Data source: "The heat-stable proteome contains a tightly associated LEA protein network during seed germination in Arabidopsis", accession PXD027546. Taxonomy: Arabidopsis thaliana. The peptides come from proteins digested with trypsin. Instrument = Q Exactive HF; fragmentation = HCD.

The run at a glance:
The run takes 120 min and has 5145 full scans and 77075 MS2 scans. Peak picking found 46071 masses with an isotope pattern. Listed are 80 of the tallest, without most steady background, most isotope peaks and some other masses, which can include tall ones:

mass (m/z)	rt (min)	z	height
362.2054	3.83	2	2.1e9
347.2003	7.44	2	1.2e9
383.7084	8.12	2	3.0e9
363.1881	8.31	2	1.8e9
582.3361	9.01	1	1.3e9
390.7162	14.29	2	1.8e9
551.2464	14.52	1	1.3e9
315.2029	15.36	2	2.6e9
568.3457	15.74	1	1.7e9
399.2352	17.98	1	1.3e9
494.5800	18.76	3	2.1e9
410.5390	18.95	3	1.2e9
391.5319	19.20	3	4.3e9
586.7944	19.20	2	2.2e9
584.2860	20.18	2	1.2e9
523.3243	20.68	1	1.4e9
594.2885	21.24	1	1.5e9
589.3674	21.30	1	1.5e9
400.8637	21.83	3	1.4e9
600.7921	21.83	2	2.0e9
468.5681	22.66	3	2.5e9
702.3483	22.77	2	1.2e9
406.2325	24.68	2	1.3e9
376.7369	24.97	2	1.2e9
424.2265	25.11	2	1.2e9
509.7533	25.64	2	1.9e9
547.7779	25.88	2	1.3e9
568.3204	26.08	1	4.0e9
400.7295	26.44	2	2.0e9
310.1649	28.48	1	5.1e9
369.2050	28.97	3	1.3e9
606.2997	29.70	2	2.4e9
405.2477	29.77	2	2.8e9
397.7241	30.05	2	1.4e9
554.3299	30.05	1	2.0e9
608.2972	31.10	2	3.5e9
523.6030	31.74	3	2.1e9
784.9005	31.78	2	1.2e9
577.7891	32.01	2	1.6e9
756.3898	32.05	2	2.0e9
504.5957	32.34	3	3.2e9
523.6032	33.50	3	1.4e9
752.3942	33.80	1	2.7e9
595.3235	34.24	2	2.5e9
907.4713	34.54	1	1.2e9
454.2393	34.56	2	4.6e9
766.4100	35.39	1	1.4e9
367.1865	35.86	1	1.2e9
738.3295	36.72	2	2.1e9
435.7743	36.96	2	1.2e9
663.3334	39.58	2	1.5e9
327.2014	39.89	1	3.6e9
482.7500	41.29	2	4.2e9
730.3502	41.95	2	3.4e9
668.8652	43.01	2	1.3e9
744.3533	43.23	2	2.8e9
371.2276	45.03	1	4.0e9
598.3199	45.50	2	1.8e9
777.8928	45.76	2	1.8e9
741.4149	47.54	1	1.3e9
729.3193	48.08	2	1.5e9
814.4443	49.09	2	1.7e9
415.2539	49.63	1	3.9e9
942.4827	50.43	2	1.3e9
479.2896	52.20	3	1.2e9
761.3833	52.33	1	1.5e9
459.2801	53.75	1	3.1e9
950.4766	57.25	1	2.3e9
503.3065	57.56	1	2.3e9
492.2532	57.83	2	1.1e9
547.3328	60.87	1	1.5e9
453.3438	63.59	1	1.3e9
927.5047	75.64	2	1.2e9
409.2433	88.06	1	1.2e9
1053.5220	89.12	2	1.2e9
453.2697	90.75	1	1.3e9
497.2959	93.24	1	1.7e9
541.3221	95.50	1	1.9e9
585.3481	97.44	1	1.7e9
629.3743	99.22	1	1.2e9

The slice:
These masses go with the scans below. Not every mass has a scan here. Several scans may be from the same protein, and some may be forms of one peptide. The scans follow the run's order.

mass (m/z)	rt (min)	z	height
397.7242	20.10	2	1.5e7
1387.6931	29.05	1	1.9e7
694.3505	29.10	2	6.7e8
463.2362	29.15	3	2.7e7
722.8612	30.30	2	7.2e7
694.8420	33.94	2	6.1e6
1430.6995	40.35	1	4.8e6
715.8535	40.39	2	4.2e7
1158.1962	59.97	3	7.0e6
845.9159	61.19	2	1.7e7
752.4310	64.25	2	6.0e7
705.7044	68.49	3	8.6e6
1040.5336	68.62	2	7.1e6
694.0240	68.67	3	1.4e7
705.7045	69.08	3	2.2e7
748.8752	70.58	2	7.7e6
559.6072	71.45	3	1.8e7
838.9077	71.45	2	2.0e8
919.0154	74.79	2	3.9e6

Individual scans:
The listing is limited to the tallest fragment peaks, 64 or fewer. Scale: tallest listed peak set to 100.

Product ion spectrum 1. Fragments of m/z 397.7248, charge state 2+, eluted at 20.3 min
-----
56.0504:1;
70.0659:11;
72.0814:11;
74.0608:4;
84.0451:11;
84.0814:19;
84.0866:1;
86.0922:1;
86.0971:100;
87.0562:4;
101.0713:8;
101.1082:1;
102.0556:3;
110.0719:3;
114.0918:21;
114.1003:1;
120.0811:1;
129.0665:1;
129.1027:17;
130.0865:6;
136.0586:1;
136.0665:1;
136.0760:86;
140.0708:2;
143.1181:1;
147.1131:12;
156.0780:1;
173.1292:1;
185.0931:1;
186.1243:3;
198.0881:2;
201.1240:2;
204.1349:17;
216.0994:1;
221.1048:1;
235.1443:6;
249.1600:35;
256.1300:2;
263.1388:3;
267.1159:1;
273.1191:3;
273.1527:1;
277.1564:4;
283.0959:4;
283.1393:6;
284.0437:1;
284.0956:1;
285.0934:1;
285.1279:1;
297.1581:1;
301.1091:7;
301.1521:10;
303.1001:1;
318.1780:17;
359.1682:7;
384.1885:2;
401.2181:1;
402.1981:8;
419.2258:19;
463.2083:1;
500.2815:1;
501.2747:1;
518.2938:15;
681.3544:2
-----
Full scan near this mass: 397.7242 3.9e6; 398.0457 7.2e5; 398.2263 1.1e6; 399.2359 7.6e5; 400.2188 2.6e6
Peaks accounted for: y1 +K (147.1131), y2 +G (204.1349), y3 +N (318.1780), y4 +T (419.2258), y5 +V (518.2938), y6 +Y (681.3544), b2 +LY (277.1564), y1-H2O (129.1027), y1-NH3 (130.0865), y2-H2O (186.1243), y3-NH3 (301.1521), y4-H2O (401.2181), y4-NH3 (402.1981), y5-H2O (500.2815), a2 (249.1600), int(VT-CO) (173.1292), int(TN-H2O) (198.0881), int(VT) (201.1240), int(TN) (216.0994), int(YV-CO) (235.1443), int(YV) (263.1388), int(TNG) (273.1191), V immonium (72.0814), T immonium (74.0608), K-NH3 immonium (84.0814), L/I immonium (86.0971), N immonium (87.0562), K immonium (101.1082), Y immonium (136.0760)
Proposed sequence: LYVTNGK
Probability correct: 99%
Source protein: 12S seed storage protein CRB (CRB, P15456)

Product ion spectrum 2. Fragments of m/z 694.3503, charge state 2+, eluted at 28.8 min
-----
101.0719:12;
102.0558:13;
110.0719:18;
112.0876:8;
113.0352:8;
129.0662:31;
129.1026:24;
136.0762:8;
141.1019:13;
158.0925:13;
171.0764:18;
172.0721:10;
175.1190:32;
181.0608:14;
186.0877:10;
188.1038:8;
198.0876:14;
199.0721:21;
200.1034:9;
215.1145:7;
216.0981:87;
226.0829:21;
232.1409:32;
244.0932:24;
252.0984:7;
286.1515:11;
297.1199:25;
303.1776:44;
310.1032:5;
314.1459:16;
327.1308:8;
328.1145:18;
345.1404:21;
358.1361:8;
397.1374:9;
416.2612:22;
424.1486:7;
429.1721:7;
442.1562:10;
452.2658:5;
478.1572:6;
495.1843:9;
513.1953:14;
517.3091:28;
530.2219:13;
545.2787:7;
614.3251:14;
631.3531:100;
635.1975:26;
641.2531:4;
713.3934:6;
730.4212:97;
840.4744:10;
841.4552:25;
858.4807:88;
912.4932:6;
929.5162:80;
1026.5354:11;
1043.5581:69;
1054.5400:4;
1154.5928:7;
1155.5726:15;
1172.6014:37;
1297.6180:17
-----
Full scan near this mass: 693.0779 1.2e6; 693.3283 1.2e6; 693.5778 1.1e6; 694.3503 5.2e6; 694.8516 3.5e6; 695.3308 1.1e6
Peaks accounted for: y1 +R (175.1190), y2 +G (232.1409), y3 +A (303.1776), y4 +L (416.2612), y5 +T (517.3091), y6 +N (631.3531), y7 +V (730.4212), y8 +Q (858.4807), y9 +A (929.5162), y10 +N (1043.5581), y11 +E (1172.6014), b2 +TN (216.0981), b3 +E (345.1404), b5 +NA (530.2219), y1-NH3 (158.0925), y2-NH3 (215.1145), y3-NH3 (286.1515), y6-NH3 (614.3251), y7-NH3 (713.3934), y8-H2O (840.4744), y8-NH3 (841.4552), y9-NH3 (912.4932), y10-NH3 (1026.5354), y11-H2O (1154.5928), y11-NH3 (1155.5726), b2-H2O (198.0876), b2-NH3 (199.0721), b3-H2O (327.1308), b3-NH3 (328.1145), b4-NH3 (442.1562), b5-NH3 (513.1953), b6-NH3 (641.2531), a2 (188.1038), int(AG) (129.0662), int(NA) (186.0877), int(AQ) (200.1034), int(NE-H2O) (226.0829), int(NE) (244.0932), int(NAQ) (314.1459), int(NEN) (358.1361), int(NENA) (429.1721), Q immonium (101.0719), E immonium (102.0558), R-NH3 immonium (112.0876)
Proposed sequence: TNENAQVNTLAGR
Probability correct: 99%
Source protein: 12S seed storage protein CRB (CRB, P15456)

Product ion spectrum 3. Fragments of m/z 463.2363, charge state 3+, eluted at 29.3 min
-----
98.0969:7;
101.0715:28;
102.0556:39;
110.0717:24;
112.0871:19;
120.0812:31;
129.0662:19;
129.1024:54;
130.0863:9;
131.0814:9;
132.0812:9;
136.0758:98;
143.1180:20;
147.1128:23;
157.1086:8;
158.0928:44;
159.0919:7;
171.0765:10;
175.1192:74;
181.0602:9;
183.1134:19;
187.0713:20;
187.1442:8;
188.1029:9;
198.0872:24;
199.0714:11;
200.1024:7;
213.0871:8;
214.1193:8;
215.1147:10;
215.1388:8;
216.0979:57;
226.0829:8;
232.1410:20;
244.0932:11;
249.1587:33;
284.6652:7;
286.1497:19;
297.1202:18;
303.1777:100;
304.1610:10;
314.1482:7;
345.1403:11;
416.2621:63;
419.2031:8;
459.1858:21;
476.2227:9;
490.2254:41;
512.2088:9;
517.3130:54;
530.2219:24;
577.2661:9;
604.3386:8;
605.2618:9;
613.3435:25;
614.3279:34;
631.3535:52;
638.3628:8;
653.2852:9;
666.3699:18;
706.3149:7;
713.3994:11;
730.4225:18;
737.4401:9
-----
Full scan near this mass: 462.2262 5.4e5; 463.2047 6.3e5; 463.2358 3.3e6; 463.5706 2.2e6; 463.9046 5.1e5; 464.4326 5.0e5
The same neutral mass as scan 2, in a different charge state. The peaks in common include that scan's b5, y1, y2, y3, y4, y5, y6 and y7.
Peaks accounted for: y1 +R (175.1192), y2 +G (232.1410), y3 +A (303.1777), y4 +L (416.2621), y5 +T (517.3130), y6 +N (631.3535), y7 +V (730.4225), b2 +TN (216.0979), b3 +E (345.1403), b4 +N (459.1858), b5 +A (530.2219), y1-H2O (157.1086), y1-NH3 (158.0928), y2-NH3 (215.1147), y3-NH3 (286.1497), y6-H2O (613.3435), y6-NH3 (614.3279), y7-NH3 (713.3994), b2-H2O (198.0872), b2-NH3 (199.0714), b5-H2O (512.2088), a2 (188.1029), int(AG) (129.0662), int(TL-CO) (187.1442), int(AQ) (200.1024), int(VN) (214.1193), int(TL) (215.1388), int(NE-H2O) (226.0829), int(NE) (244.0932), int(NAQ) (314.1482), Q immonium (101.0715), E immonium (102.0556), R-NH3 immonium (112.0871)
Proposed sequence: TNENAQVNTLAGR
Probability correct: 99%
Source protein: 12S seed storage protein CRB (CRB, P15456)

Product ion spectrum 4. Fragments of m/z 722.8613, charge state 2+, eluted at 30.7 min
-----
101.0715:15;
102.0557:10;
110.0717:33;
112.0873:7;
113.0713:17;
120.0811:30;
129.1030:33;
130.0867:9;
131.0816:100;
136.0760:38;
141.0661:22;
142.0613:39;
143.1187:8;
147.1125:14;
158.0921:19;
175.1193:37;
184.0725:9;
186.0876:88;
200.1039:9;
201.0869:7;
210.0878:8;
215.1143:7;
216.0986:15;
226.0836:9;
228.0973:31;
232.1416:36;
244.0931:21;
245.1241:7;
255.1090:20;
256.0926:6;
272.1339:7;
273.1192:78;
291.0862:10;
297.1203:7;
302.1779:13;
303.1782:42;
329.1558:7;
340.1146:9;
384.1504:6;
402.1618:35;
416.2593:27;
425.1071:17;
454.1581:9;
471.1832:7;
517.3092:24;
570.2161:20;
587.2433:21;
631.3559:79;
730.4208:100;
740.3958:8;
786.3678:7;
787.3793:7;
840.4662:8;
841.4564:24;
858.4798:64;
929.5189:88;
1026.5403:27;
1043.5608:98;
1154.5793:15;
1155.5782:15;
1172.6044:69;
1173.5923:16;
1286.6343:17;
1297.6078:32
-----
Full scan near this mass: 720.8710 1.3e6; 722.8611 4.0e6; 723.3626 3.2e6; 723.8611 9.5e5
Relative to scan 3, this peptide measures about 57.02 Da heavier. Recurring here: scan 3's y1, y2, y3, y4, y5, y6 and y7. Shifted by that mass: scan 3's b2 to 273.1192, b3 to 402.1618, b5 to 587.2433.
Peaks accounted for: y1 +R (175.1193), y2 +G (232.1416), y3 +A (303.1782), y4 +L (416.2593), y5 +T (517.3092), y6 +N (631.3559), y7 +V (730.4208), y8 +Q (858.4798), y9 +A (929.5189), y10 +N (1043.5608), y11 +E (1172.6044), b2 +[Carbamidomethyl]-TN (273.1192), b3 +E (402.1618), b5 +NA (587.2433), y1-NH3 (158.0921), y2-NH3 (215.1143), y8-H2O (840.4662), y8-NH3 (841.4564), y10-NH3 (1026.5403), y11-NH3 (1155.5782), b2-H2O (255.1090), b2-NH3 (256.0926), b3-H2O (384.1504), b5-NH3 (570.2161), a1 (131.0816), a2 (245.1241), int(NA) (186.0876), int(AQ) (200.1039), int(NT) (216.0986), int(NE-H2O) (226.0836), int(NE) (244.0931), Q immonium (101.0715), E immonium (102.0557), R-NH3 immonium (112.0873)
Proposed sequence: [Carbamidomethyl]-TNENAQVNTLAGR
Probability correct: 60%
Source protein: 12S seed storage protein CRB (CRB, P15456), if the peptide is right

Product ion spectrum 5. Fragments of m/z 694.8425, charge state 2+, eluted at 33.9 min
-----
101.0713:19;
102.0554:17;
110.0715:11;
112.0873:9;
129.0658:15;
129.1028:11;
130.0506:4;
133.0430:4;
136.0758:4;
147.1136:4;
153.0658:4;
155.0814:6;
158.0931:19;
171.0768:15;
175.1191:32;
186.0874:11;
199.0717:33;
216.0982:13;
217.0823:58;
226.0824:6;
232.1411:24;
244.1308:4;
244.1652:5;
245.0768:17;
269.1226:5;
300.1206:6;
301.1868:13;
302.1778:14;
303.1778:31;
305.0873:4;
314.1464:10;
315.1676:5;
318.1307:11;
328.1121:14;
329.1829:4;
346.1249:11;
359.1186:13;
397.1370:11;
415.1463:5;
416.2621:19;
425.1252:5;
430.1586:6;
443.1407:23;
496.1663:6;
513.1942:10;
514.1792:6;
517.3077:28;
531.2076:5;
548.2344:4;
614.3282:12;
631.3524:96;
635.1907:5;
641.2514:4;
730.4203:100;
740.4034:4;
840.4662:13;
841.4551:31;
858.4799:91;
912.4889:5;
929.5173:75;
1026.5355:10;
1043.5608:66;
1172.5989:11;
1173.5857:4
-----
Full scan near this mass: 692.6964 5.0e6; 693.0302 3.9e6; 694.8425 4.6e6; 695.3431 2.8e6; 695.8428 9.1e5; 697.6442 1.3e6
Relative to scan 3, the neutral mass is about 0.98 Da heavier. Shared peaks include that scan's y1, y2, y3, y4, y5, y6 and y7. Moved by the same mass: scan 3's b2 to 217.0823, b3 to 346.1249, b5 to 531.2076.
Peaks accounted for: y1 +R (175.1191), y2 +G (232.1411), y3 +A (303.1778), y4 +L (416.2621), y5 +T (517.3077), y6 +N (631.3524), y7 +V (730.4203), y8 +Q (858.4799), y9 +A (929.5173), y10 +N (1043.5608), y11 +E (1172.5989), b2 +TN[Deamidated] (217.0823), b3 +E (346.1249), b5 +NA (531.2076), y1-NH3 (158.0931), y6-NH3 (614.3282), y8-H2O (840.4662), y8-NH3 (841.4551), y9-NH3 (912.4889), y10-NH3 (1026.5355), b2-H2O (199.0717), b3-H2O (328.1121), b4-NH3 (443.1407), b5-H2O (513.1942), b5-NH3 (514.1792), b6-H2O (641.2514), a3 (318.1307), int(AG) (129.0658), int(NA) (186.0874), int(NT) (216.0982), int(N[Deamidated]E) (245.0768), int(NAQ) (314.1464), int(VNT) (315.1676), int(NTL) (329.1829), int(N[Deamidated]EN) (359.1186), int(N[Deamidated]ENA) (430.1586), Q immonium (101.0713), E immonium (102.0554), R-NH3 immonium (112.0873)
Proposed sequence: TN[Deamidated]ENAQVNTLAGR
Probability correct: 98%
Source protein: 12S seed storage protein CRB (CRB, P15456)

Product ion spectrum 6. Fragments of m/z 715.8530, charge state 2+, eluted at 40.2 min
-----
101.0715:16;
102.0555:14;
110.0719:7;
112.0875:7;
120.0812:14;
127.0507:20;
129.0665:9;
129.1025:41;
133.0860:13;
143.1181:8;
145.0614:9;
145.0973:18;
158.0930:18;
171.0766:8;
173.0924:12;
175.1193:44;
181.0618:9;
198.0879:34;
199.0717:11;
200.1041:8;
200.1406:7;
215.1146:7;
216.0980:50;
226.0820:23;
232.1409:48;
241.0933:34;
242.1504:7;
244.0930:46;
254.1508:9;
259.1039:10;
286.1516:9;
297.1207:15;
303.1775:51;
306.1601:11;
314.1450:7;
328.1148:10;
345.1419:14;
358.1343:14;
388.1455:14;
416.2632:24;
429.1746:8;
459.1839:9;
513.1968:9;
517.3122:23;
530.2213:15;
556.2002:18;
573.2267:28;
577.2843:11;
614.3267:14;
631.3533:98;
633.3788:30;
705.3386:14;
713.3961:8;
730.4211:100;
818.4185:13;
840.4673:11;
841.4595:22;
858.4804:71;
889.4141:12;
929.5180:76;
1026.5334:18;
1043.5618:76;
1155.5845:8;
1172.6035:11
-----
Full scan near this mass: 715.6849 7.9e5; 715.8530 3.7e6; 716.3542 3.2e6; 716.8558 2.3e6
Relative to scan 3, the neutral mass is about 43.00 Da heavier. Shared peaks include that scan's y1, y2, y3, y4, y5, y6 and y7. Moved by the same mass: that scan's b2 to 259.1039, b3 to 388.1455, b5 to 573.2267.
Peaks accounted for: y1 +R (175.1193), y2 +G (232.1409), y3 +A (303.1775), y4 +L (416.2632), y5 +T (517.3122), y6 +N (631.3533), y7 +V (730.4211), y8 +Q (858.4804), y9 +A (929.5180), y10 +N (1043.5618), y11 +E (1172.6035), b1 +[Carbamyl]-T (145.0614), b2 +N (259.1039), b3 +E (388.1455), b5 +NA (573.2267), y1-NH3 (158.0930), y2-NH3 (215.1146), y3-NH3 (286.1516), y6-NH3 (614.3267), y7-NH3 (713.3961), y8-H2O (840.4673), y8-NH3 (841.4595), y10-NH3 (1026.5334), y11-NH3 (1155.5845), b2-H2O (241.0933), b5-NH3 (556.2002), int(AG) (129.0665), int(NT-H2O) (198.0879), int(AQ) (200.1041), int(NT) (216.0980), int(NE-H2O) (226.0820), int(LAG) (242.1504), int(NE) (244.0930), int(NAQ) (314.1450), int(NEN) (358.1343), int(NENA) (429.1746), Q immonium (101.0715), E immonium (102.0555), R-NH3 immonium (112.0875)
Proposed sequence: [Carbamyl]-TNENAQVNTLAGR
Probability correct: 90%
Source protein: 12S seed storage protein CRB (CRB, P15456)

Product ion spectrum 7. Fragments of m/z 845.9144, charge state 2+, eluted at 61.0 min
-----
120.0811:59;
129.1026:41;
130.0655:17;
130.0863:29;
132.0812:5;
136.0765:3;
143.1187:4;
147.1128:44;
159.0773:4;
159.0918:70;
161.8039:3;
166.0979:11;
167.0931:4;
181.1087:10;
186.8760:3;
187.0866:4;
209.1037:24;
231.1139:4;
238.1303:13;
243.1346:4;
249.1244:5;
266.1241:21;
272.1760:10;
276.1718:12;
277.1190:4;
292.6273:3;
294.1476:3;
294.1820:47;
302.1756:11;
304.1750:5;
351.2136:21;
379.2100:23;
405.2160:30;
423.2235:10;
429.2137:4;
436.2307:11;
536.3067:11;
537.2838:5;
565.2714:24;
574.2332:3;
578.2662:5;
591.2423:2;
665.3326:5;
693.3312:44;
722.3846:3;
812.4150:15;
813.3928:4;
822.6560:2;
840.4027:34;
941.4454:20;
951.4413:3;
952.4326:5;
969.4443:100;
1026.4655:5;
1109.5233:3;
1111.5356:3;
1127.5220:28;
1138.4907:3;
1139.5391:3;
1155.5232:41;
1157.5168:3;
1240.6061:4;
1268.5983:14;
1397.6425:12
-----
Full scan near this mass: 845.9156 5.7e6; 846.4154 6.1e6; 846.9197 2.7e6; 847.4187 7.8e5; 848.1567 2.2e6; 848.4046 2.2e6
Peaks accounted for: y1 +K (147.1128), y2 +F (294.1820), y3 +E (423.2235), y4 +I (536.3067), y5 +W (722.3846), b2 +[Carbamidomethyl]-HA (266.1241), b3 +I (379.2100), b4 +G (436.2307), b5 +E (565.2714), b6 +Q (693.3312), b7 +F (840.4027), b8 +E (969.4443), b9 +W (1155.5232), b9²⁺ (578.2662), b10 +I (1268.5983), b11 +E (1397.6425), y1-H2O (129.1026), y1-NH3 (130.0863), y2-H2O (276.1718), y3-H2O (405.2160), y8-NH3 (1109.5233), b8-H2O (951.4413), b9-NH3 (1138.4907), a1 (167.0931), a2 (238.1303), a3 (351.2136), a6 (665.3326), a8 (941.4454), a9 (1127.5220), a10 (1240.6061), int(IE) (243.1346), int(FE-CO) (249.1244), int(FE) (277.1190), int(EWI) (429.2137), F immonium (120.0811), W immonium (159.0918)
Proposed sequence: [Carbamidomethyl]-HAIGEQFEWIEFK
Probability correct: 35%
Competing matches: H[Carbamidomethyl]AIGEQFEWIEFK, 20%; HAIGE[Carbamidomethyl]QFEWIEFK, 10%
The fragments leave the site open.
Source protein: 12S seed storage protein CRB (CRB, P15456), if the peptide is right

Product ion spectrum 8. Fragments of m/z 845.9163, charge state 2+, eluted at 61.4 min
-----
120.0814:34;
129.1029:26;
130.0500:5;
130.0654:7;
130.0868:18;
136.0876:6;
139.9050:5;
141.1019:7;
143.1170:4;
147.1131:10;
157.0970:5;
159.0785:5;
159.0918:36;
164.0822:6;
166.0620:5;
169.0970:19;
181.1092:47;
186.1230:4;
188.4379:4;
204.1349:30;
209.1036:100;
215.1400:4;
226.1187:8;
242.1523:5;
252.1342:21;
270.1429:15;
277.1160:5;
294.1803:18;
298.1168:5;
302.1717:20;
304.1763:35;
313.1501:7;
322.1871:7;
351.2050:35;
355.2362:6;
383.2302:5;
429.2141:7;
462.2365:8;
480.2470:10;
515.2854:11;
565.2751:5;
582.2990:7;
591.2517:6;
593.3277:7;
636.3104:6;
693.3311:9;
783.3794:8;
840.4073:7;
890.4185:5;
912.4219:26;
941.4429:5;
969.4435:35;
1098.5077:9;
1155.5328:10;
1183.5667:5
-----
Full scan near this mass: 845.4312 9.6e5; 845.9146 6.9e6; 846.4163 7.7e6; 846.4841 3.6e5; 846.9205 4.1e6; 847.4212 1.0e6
Peaks accounted for: y1 +K (147.1131), y2 +F (294.1803), y3 +E[Carbamidomethyl] (480.2470), y4 +I (593.3277), y8 (1183.5667), b2 +HA (209.1036), b3 +I (322.1871), b6 +GEQ (636.3104), b7 +F (783.3794), b8 +E (912.4219), b9 +W (1098.5077), y1-H2O (129.1029), y1-NH3 (130.0868), y3-H2O (462.2365), b3-H2O (304.1763), a2 (181.1092), int(AIG) (242.1523), int(FE) (277.1160), int(EWI) (429.2141), F immonium (120.0814), W immonium (159.0918)
Proposed sequence: HAIGEQFEWIE[Carbamidomethyl]FK
Probability correct: 75%
Source protein: 12S seed storage protein CRB (CRB, P15456), if the peptide is right

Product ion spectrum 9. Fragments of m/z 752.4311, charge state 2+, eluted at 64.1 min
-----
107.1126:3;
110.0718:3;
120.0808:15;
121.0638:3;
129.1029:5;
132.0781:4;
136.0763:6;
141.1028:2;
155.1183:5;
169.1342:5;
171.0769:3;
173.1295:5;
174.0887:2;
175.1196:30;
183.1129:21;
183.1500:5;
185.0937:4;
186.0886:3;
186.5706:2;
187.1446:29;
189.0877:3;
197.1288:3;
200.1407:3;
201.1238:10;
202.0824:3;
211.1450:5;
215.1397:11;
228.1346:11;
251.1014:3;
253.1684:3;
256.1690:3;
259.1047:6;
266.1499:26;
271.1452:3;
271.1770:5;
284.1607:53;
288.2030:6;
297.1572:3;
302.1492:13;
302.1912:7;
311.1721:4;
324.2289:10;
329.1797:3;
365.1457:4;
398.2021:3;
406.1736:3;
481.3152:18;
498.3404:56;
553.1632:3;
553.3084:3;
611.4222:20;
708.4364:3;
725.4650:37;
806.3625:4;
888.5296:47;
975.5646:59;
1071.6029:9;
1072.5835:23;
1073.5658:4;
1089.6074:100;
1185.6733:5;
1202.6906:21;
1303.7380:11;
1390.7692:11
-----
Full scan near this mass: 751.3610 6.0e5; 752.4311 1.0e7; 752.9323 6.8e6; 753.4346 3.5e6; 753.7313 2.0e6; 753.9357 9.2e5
Peaks accounted for: y1 +R (175.1196), y2 +L (288.2030), y4 +PI (498.3404), y5 +L (611.4222), y6 +N (725.4650), y7 +Y (888.5296), y8 +S (975.5646), y9 +N (1089.6074), y10 +L (1202.6906), y11 +T (1303.7380), y12 +S (1390.7692), b2 +IS (201.1238), y2-NH3 (271.1770), y4-NH3 (481.3152), y6-NH3 (708.4364), y9-H2O (1071.6029), y9-NH3 (1072.5835), y10-NH3 (1185.6733), b2-H2O (183.1129), b3-H2O (284.1607), a2 (173.1295), int(ST-H2O) (171.0769), int(NS-CO) (174.0887), int(LP-CO) (183.1500), int(TL-CO) (187.1446), int(ST) (189.0877), int(TL-H2O) (197.1288), int(LN-CO) (200.1407), int(NS) (202.0824), int(LP) (211.1450), int(TL) (215.1397), int(LN) (228.1346), int(SY) (251.1014), int(TLN-H2O) (311.1721), int(LPI) (324.2289), int(TLN) (329.1797), int(NSY) (365.1457), Y immonium (136.0763)
Proposed sequence: ISTLNSYNLPILR
Probability correct: 99%
Source protein: 12S seed storage protein CRB (CRB, P15456)

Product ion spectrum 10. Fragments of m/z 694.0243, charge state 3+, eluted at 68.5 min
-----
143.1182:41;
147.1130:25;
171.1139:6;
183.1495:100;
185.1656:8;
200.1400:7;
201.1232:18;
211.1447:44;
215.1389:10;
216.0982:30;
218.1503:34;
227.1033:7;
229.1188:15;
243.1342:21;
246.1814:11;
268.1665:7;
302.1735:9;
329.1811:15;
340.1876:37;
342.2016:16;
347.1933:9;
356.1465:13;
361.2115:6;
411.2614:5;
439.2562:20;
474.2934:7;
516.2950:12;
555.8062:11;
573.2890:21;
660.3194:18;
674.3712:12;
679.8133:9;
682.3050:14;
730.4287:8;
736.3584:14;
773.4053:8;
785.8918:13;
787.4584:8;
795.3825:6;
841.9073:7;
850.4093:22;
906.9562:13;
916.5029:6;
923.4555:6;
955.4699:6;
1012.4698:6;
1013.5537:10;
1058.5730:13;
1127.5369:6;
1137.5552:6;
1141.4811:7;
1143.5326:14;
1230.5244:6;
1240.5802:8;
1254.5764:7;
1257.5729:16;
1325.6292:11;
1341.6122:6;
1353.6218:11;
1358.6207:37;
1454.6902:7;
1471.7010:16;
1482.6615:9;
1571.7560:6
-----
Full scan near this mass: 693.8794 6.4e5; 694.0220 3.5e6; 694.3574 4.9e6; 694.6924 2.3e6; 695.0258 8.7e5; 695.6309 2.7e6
Peaks accounted for: none
Proposed sequence: unknown

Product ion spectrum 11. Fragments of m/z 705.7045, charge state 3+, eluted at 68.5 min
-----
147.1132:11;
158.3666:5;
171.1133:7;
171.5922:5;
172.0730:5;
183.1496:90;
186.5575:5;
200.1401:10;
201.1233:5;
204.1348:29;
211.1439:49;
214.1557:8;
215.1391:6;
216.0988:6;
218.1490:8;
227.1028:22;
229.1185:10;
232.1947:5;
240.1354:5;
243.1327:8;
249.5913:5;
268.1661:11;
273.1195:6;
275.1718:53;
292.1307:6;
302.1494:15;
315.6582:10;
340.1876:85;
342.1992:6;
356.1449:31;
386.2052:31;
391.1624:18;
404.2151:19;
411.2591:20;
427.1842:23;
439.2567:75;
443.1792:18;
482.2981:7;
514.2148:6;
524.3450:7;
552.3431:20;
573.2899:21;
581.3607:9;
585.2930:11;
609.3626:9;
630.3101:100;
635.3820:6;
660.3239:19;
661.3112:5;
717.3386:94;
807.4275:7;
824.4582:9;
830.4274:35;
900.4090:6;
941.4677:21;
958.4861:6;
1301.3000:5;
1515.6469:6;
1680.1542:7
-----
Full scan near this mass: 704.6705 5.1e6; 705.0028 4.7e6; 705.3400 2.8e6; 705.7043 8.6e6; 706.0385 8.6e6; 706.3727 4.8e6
Peaks accounted for: y1 +K (147.1132), y2 +A (218.1490), y3 +E[Carbamidomethyl] (404.2151), y5 +PE (630.3101), y5²⁺ (315.6582), y6 +S (717.3386), y7 +I (830.4274), y8 +Q (958.4861), b2 +GL (171.1133), b3 +P (268.1661), b6 +LEV (609.3626), y2-H2O (200.1401), y2-NH3 (201.1233), y3-H2O (386.2052), y8-NH3 (941.4677), int(TNG) (273.1195), int(PLE) (340.1876), int(PLEV) (439.2567), int(PLEVI) (552.3431)
Proposed sequence: GLPLEVITNGYQISPEE[Carbamidomethyl]AK
Probability correct: 65%
Competing matches: GLPLEVITNGYQISPEEAK[Carbamidomethyl], 10%
The fragments leave the site open.
Source protein: 12S seed storage protein CRB (CRB, P15456), if the peptide is right

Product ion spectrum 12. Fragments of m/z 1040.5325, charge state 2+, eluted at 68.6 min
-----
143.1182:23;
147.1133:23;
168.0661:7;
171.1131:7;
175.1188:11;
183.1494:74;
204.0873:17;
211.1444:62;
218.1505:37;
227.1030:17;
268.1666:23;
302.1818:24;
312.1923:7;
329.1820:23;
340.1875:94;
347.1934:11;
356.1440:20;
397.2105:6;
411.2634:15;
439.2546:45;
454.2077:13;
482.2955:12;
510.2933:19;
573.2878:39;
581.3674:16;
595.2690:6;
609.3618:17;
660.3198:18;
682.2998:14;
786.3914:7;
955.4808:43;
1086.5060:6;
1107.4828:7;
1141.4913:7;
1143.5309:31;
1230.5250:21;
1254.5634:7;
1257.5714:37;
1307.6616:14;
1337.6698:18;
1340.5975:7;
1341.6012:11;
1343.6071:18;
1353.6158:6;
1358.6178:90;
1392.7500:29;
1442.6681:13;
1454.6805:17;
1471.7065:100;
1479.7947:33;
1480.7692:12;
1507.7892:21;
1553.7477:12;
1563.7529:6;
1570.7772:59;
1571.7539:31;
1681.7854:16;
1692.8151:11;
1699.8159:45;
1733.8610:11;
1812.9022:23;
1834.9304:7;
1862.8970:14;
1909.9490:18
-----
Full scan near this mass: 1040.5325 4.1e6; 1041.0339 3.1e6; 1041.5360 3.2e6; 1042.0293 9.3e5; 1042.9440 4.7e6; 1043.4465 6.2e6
Peaks accounted for: none
Proposed sequence: unidentified

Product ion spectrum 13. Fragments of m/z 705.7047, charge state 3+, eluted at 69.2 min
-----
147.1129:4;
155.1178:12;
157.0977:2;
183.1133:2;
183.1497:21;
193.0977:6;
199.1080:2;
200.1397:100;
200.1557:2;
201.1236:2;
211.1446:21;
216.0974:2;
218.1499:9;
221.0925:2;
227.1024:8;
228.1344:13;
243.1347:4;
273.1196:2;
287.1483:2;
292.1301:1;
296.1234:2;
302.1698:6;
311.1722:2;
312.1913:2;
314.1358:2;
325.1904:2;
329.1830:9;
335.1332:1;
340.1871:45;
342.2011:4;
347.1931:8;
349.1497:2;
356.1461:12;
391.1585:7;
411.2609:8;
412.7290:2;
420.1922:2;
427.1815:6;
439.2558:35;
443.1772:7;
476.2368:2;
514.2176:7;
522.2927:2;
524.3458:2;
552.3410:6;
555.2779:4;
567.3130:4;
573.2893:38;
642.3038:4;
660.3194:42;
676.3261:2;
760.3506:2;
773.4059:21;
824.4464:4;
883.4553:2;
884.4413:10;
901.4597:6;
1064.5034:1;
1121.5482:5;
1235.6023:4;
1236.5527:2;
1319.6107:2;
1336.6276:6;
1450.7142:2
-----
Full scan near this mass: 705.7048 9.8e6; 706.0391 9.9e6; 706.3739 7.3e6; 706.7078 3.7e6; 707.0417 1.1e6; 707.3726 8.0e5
Peaks accounted for: y1 +K (147.1129), y2 +A (218.1499), y3 +E (347.1931), y4 +E (476.2368), y5 +P (573.2893), y5²⁺ (287.1483), y6 +S (660.3194), y7 +I (773.4059), y8 +Q (901.4597), y10 +GY (1121.5482), y11 +N (1235.6023), y12 +T (1336.6276), b2 +[Carbamidomethyl]-GL (228.1344), b3 +P (325.1904), b5 +LE (567.3130), y2-NH3 (201.1236), y3-H2O (329.1830), y5-H2O (555.2779), y6-H2O (642.3038), y8-H2O (883.4553), y8-NH3 (884.4413), y12-NH3 (1319.6107), a2 (200.1397), int(LP-CO) (183.1497), int(GY-CO) (193.0977), int(PE-CO) (199.1080), int(LP) (211.1446), int(TN) (216.0974), int(GY) (221.0925), int(PE) (227.1024), int(LE) (243.1347), int(TNG) (273.1196), int(YQ) (292.1301), int(SPE-H2O) (296.1234), int(SPE) (314.1358), int(NGY) (335.1332), int(PLE) (340.1871), int(LEV) (342.2011), int(GYQ) (349.1497), int(PEE) (356.1461), int(PEEA) (427.1815), int(PLEV) (439.2558), int(SPEE) (443.1772), int(PLEVI) (552.3410)
Proposed sequence: [Carbamidomethyl]-GLPLEVITNGYQISPEEAK
Probability correct: 70%
Source protein: 12S seed storage protein CRB (CRB, P15456), if the peptide is right

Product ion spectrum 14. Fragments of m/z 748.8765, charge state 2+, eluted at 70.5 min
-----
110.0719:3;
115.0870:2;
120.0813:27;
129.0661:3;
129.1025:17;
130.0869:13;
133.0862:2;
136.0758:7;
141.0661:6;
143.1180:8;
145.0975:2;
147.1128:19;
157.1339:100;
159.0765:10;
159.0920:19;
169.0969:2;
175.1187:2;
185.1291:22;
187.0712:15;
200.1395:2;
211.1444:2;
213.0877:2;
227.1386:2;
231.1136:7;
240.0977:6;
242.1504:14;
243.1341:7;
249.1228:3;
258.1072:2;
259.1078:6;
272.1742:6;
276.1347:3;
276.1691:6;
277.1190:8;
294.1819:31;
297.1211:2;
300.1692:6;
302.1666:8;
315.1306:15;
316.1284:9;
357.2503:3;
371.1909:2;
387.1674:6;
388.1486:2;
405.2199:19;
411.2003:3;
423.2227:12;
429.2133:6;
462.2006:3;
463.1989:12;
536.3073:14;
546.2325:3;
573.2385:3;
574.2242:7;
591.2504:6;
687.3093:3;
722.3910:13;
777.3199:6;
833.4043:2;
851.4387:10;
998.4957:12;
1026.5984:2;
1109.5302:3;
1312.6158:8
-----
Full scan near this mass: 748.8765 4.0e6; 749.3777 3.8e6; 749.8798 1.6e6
Peaks accounted for: y1 +K (147.1128), y2 +F (294.1819), y3 +E (423.2227), y4 +I (536.3073), y5 +W (722.3910), y6 +E (851.4387), y7 +F (998.4957), y10 +GEQ (1312.6158), b2 +AI (185.1291), b3 +G (242.1504), b4 +E (371.1909), y1-H2O (129.1025), y1-NH3 (130.0869), y2-H2O (276.1691), y3-H2O (405.2199), y6-H2O (833.4043), y8-NH3 (1109.5302), a2 (157.1339), int(GE-CO) (159.0765), int(GE) (187.0712), int(EQ-H2O) (240.0977), int(IE) (243.1341), int(FE-CO) (249.1228), int(EQ) (258.1072), int(FE-H2O) (259.1078), int(WI-CO) (272.1742), int(QF) (276.1347), int(FE) (277.1190), int(GEQ-H2O) (297.1211), int(WI) (300.1692), int(GEQ) (315.1306), int(EW) (316.1284), int(EWI-H2O) (411.2003), int(EWI) (429.2133), int(GEQF) (462.2006), int(FEW) (463.1989), F immonium (120.0813), W immonium (159.0920)
Proposed sequence: AIGEQFEWIEFK
Probability correct: 99%
Source protein: 12S seed storage protein CRB (CRB, P15456)

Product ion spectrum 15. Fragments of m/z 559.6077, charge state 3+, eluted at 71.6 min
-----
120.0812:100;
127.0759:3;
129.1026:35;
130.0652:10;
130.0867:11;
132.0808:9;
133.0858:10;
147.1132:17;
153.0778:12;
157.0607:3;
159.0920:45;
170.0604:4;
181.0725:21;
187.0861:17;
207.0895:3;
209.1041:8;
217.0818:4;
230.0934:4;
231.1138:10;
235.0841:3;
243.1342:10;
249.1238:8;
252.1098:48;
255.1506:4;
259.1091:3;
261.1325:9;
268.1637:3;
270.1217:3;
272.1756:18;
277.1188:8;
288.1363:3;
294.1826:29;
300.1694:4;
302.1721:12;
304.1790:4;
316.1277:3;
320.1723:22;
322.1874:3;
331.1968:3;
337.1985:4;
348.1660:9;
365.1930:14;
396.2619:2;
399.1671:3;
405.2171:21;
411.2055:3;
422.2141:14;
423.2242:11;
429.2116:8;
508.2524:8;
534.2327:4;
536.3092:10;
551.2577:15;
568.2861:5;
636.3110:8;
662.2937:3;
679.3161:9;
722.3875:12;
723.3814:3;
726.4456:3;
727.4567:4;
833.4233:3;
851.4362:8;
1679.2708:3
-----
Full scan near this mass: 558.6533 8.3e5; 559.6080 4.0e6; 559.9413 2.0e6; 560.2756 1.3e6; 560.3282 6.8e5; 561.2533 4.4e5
Against scan 14, the neutral mass is about 180.06 Da heavier. Shared peaks include scan 14's y1, y2, y3, y4, y5 and y6. Shifted by that mass: that scan's b2 to 365.1930 (b3 here), b3 to 422.2141 (b4 here), b4 to 551.2577 (b5 here).
Peaks accounted for: y1 +K (147.1132), y2 +F (294.1826), y3 +E (423.2242), y4 +I (536.3092), y5 +W (722.3875), y6 +E (851.4362), b1 +[Carbamyl]-H (181.0725), b2 +A (252.1098), b3 +I (365.1930), b4 +G (422.2141), b5 +E (551.2577), b6 +Q (679.3161), y1-H2O (129.1026), y1-NH3 (130.0867), y3-H2O (405.2171), y6-H2O (833.4233), b6-NH3 (662.2937), a1 (153.0778), a3 (337.1985), int(IE) (243.1342), int(FE-CO) (249.1238), int(FE-H2O) (259.1091), int(WI-CO) (272.1756), int(FE) (277.1188), int(EW-CO) (288.1363), int(WI) (300.1694), int(EW) (316.1277), int(EWI-H2O) (411.2055), int(EWI) (429.2116), F immonium (120.0812), W immonium (159.0920)
Proposed sequence: [Carbamyl]-HAIGEQFEWIEFK
Probability correct: 90%
Source protein: 12S seed storage protein CRB (CRB, P15456)

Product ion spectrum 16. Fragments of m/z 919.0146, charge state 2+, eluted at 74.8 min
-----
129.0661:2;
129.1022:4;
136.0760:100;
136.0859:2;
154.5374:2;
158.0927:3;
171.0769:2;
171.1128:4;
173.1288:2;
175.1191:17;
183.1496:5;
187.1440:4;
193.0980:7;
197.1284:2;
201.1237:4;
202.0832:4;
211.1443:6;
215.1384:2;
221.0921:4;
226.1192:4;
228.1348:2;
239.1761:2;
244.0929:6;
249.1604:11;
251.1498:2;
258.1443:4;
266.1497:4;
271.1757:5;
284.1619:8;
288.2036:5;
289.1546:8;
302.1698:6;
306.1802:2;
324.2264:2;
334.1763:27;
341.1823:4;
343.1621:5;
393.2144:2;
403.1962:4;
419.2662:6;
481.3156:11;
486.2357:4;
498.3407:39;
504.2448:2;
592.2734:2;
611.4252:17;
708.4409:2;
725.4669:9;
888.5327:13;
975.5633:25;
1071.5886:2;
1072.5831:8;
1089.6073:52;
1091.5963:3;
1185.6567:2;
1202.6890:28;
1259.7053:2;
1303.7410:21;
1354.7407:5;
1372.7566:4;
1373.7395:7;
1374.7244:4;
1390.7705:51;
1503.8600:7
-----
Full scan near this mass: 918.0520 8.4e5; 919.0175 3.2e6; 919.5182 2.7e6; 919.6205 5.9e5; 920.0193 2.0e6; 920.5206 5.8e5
Against scan 9, the neutral mass is about 333.17 Da heavier. The peaks in common include that scan's y5, y6, y7, y8, y9, y10, y11 and y12.
Peaks accounted for: y1 +R (175.1191), y2 +L (288.2036), y4 +PI (498.3407), y5 +L (611.4252), y6 +N (725.4669), y7 +Y (888.5327), y8 +S (975.5633), y9 +N (1089.6073), y10 +L (1202.6890), y11 +T (1303.7410), y12 +S (1390.7705), y13 +I (1503.8600), b2 +LG (171.1128), b3 +Y (334.1763), y1-NH3 (158.0927), y2-NH3 (271.1757), y4-NH3 (481.3156), y6-NH3 (708.4409), y9-H2O (1071.5886), y9-NH3 (1072.5831), y10-NH3 (1185.6567), y12-H2O (1372.7566), y12-NH3 (1373.7395), a3 (306.1802), int(IS-CO) (173.1288), int(LP-CO) (183.1496), int(TL-CO) (187.1440), int(GY-CO) (193.0980), int(TL-H2O) (197.1284), int(IS) (201.1237), int(NS) (202.0832), int(LP) (211.1443), int(TL) (215.1384), int(GY) (221.0921), int(LN) (228.1348), int(IST-H2O) (284.1619), int(IST) (302.1698), int(LPI) (324.2264), Y immonium (136.0760)
Proposed sequence: LGYISTLNSYNLPILR
Probability correct: 99%
Source protein: 12S seed storage protein CRB (CRB, P15456)

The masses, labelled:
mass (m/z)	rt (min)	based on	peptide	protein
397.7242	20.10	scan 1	LYVTNGK	CRB
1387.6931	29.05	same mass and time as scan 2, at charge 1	TNENAQVNTLAGR	CRB
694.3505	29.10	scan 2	TNENAQVNTLAGR	CRB
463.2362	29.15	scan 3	TNENAQVNTLAGR	CRB
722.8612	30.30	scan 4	[Carbamidomethyl]-TNENAQVNTLAGR (uncertain)	CRB, if the peptide is right
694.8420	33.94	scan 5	TN[Deamidated]ENAQVNTLAGR	CRB
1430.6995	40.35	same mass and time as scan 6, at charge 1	[Carbamyl]-TNENAQVNTLAGR	CRB
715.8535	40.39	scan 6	[Carbamyl]-TNENAQVNTLAGR	CRB
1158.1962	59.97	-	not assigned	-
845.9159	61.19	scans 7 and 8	HAIGEQFEWIE[Carbamidomethyl]FK (uncertain)	CRB, if the peptide is right
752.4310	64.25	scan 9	ISTLNSYNLPILR	CRB
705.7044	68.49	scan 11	GLPLEVITNGYQISPEE[Carbamidomethyl]AK (uncertain)	CRB, if the peptide is right
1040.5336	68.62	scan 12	not assigned	-
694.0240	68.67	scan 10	not assigned	-
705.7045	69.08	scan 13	[Carbamidomethyl]-GLPLEVITNGYQISPEEAK (uncertain)	CRB, if the peptide is right
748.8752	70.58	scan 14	AIGEQFEWIEFK	CRB
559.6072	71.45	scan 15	[Carbamyl]-HAIGEQFEWIEFK	CRB
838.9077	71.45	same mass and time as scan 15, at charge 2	[Carbamyl]-HAIGEQFEWIEFK	CRB
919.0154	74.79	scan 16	LGYISTLNSYNLPILR	CRB

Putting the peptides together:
- Scans 1, 2, 3, 5, 6, 9, 14, 15 and 16: 6 peptides of 12S seed storage protein CRB (CRB, P15456). These scans cover residues 297-312, 341-347 and 382-407 of its 455 residues. Scans 4, 7, 8, 11 and 13 may belong here too.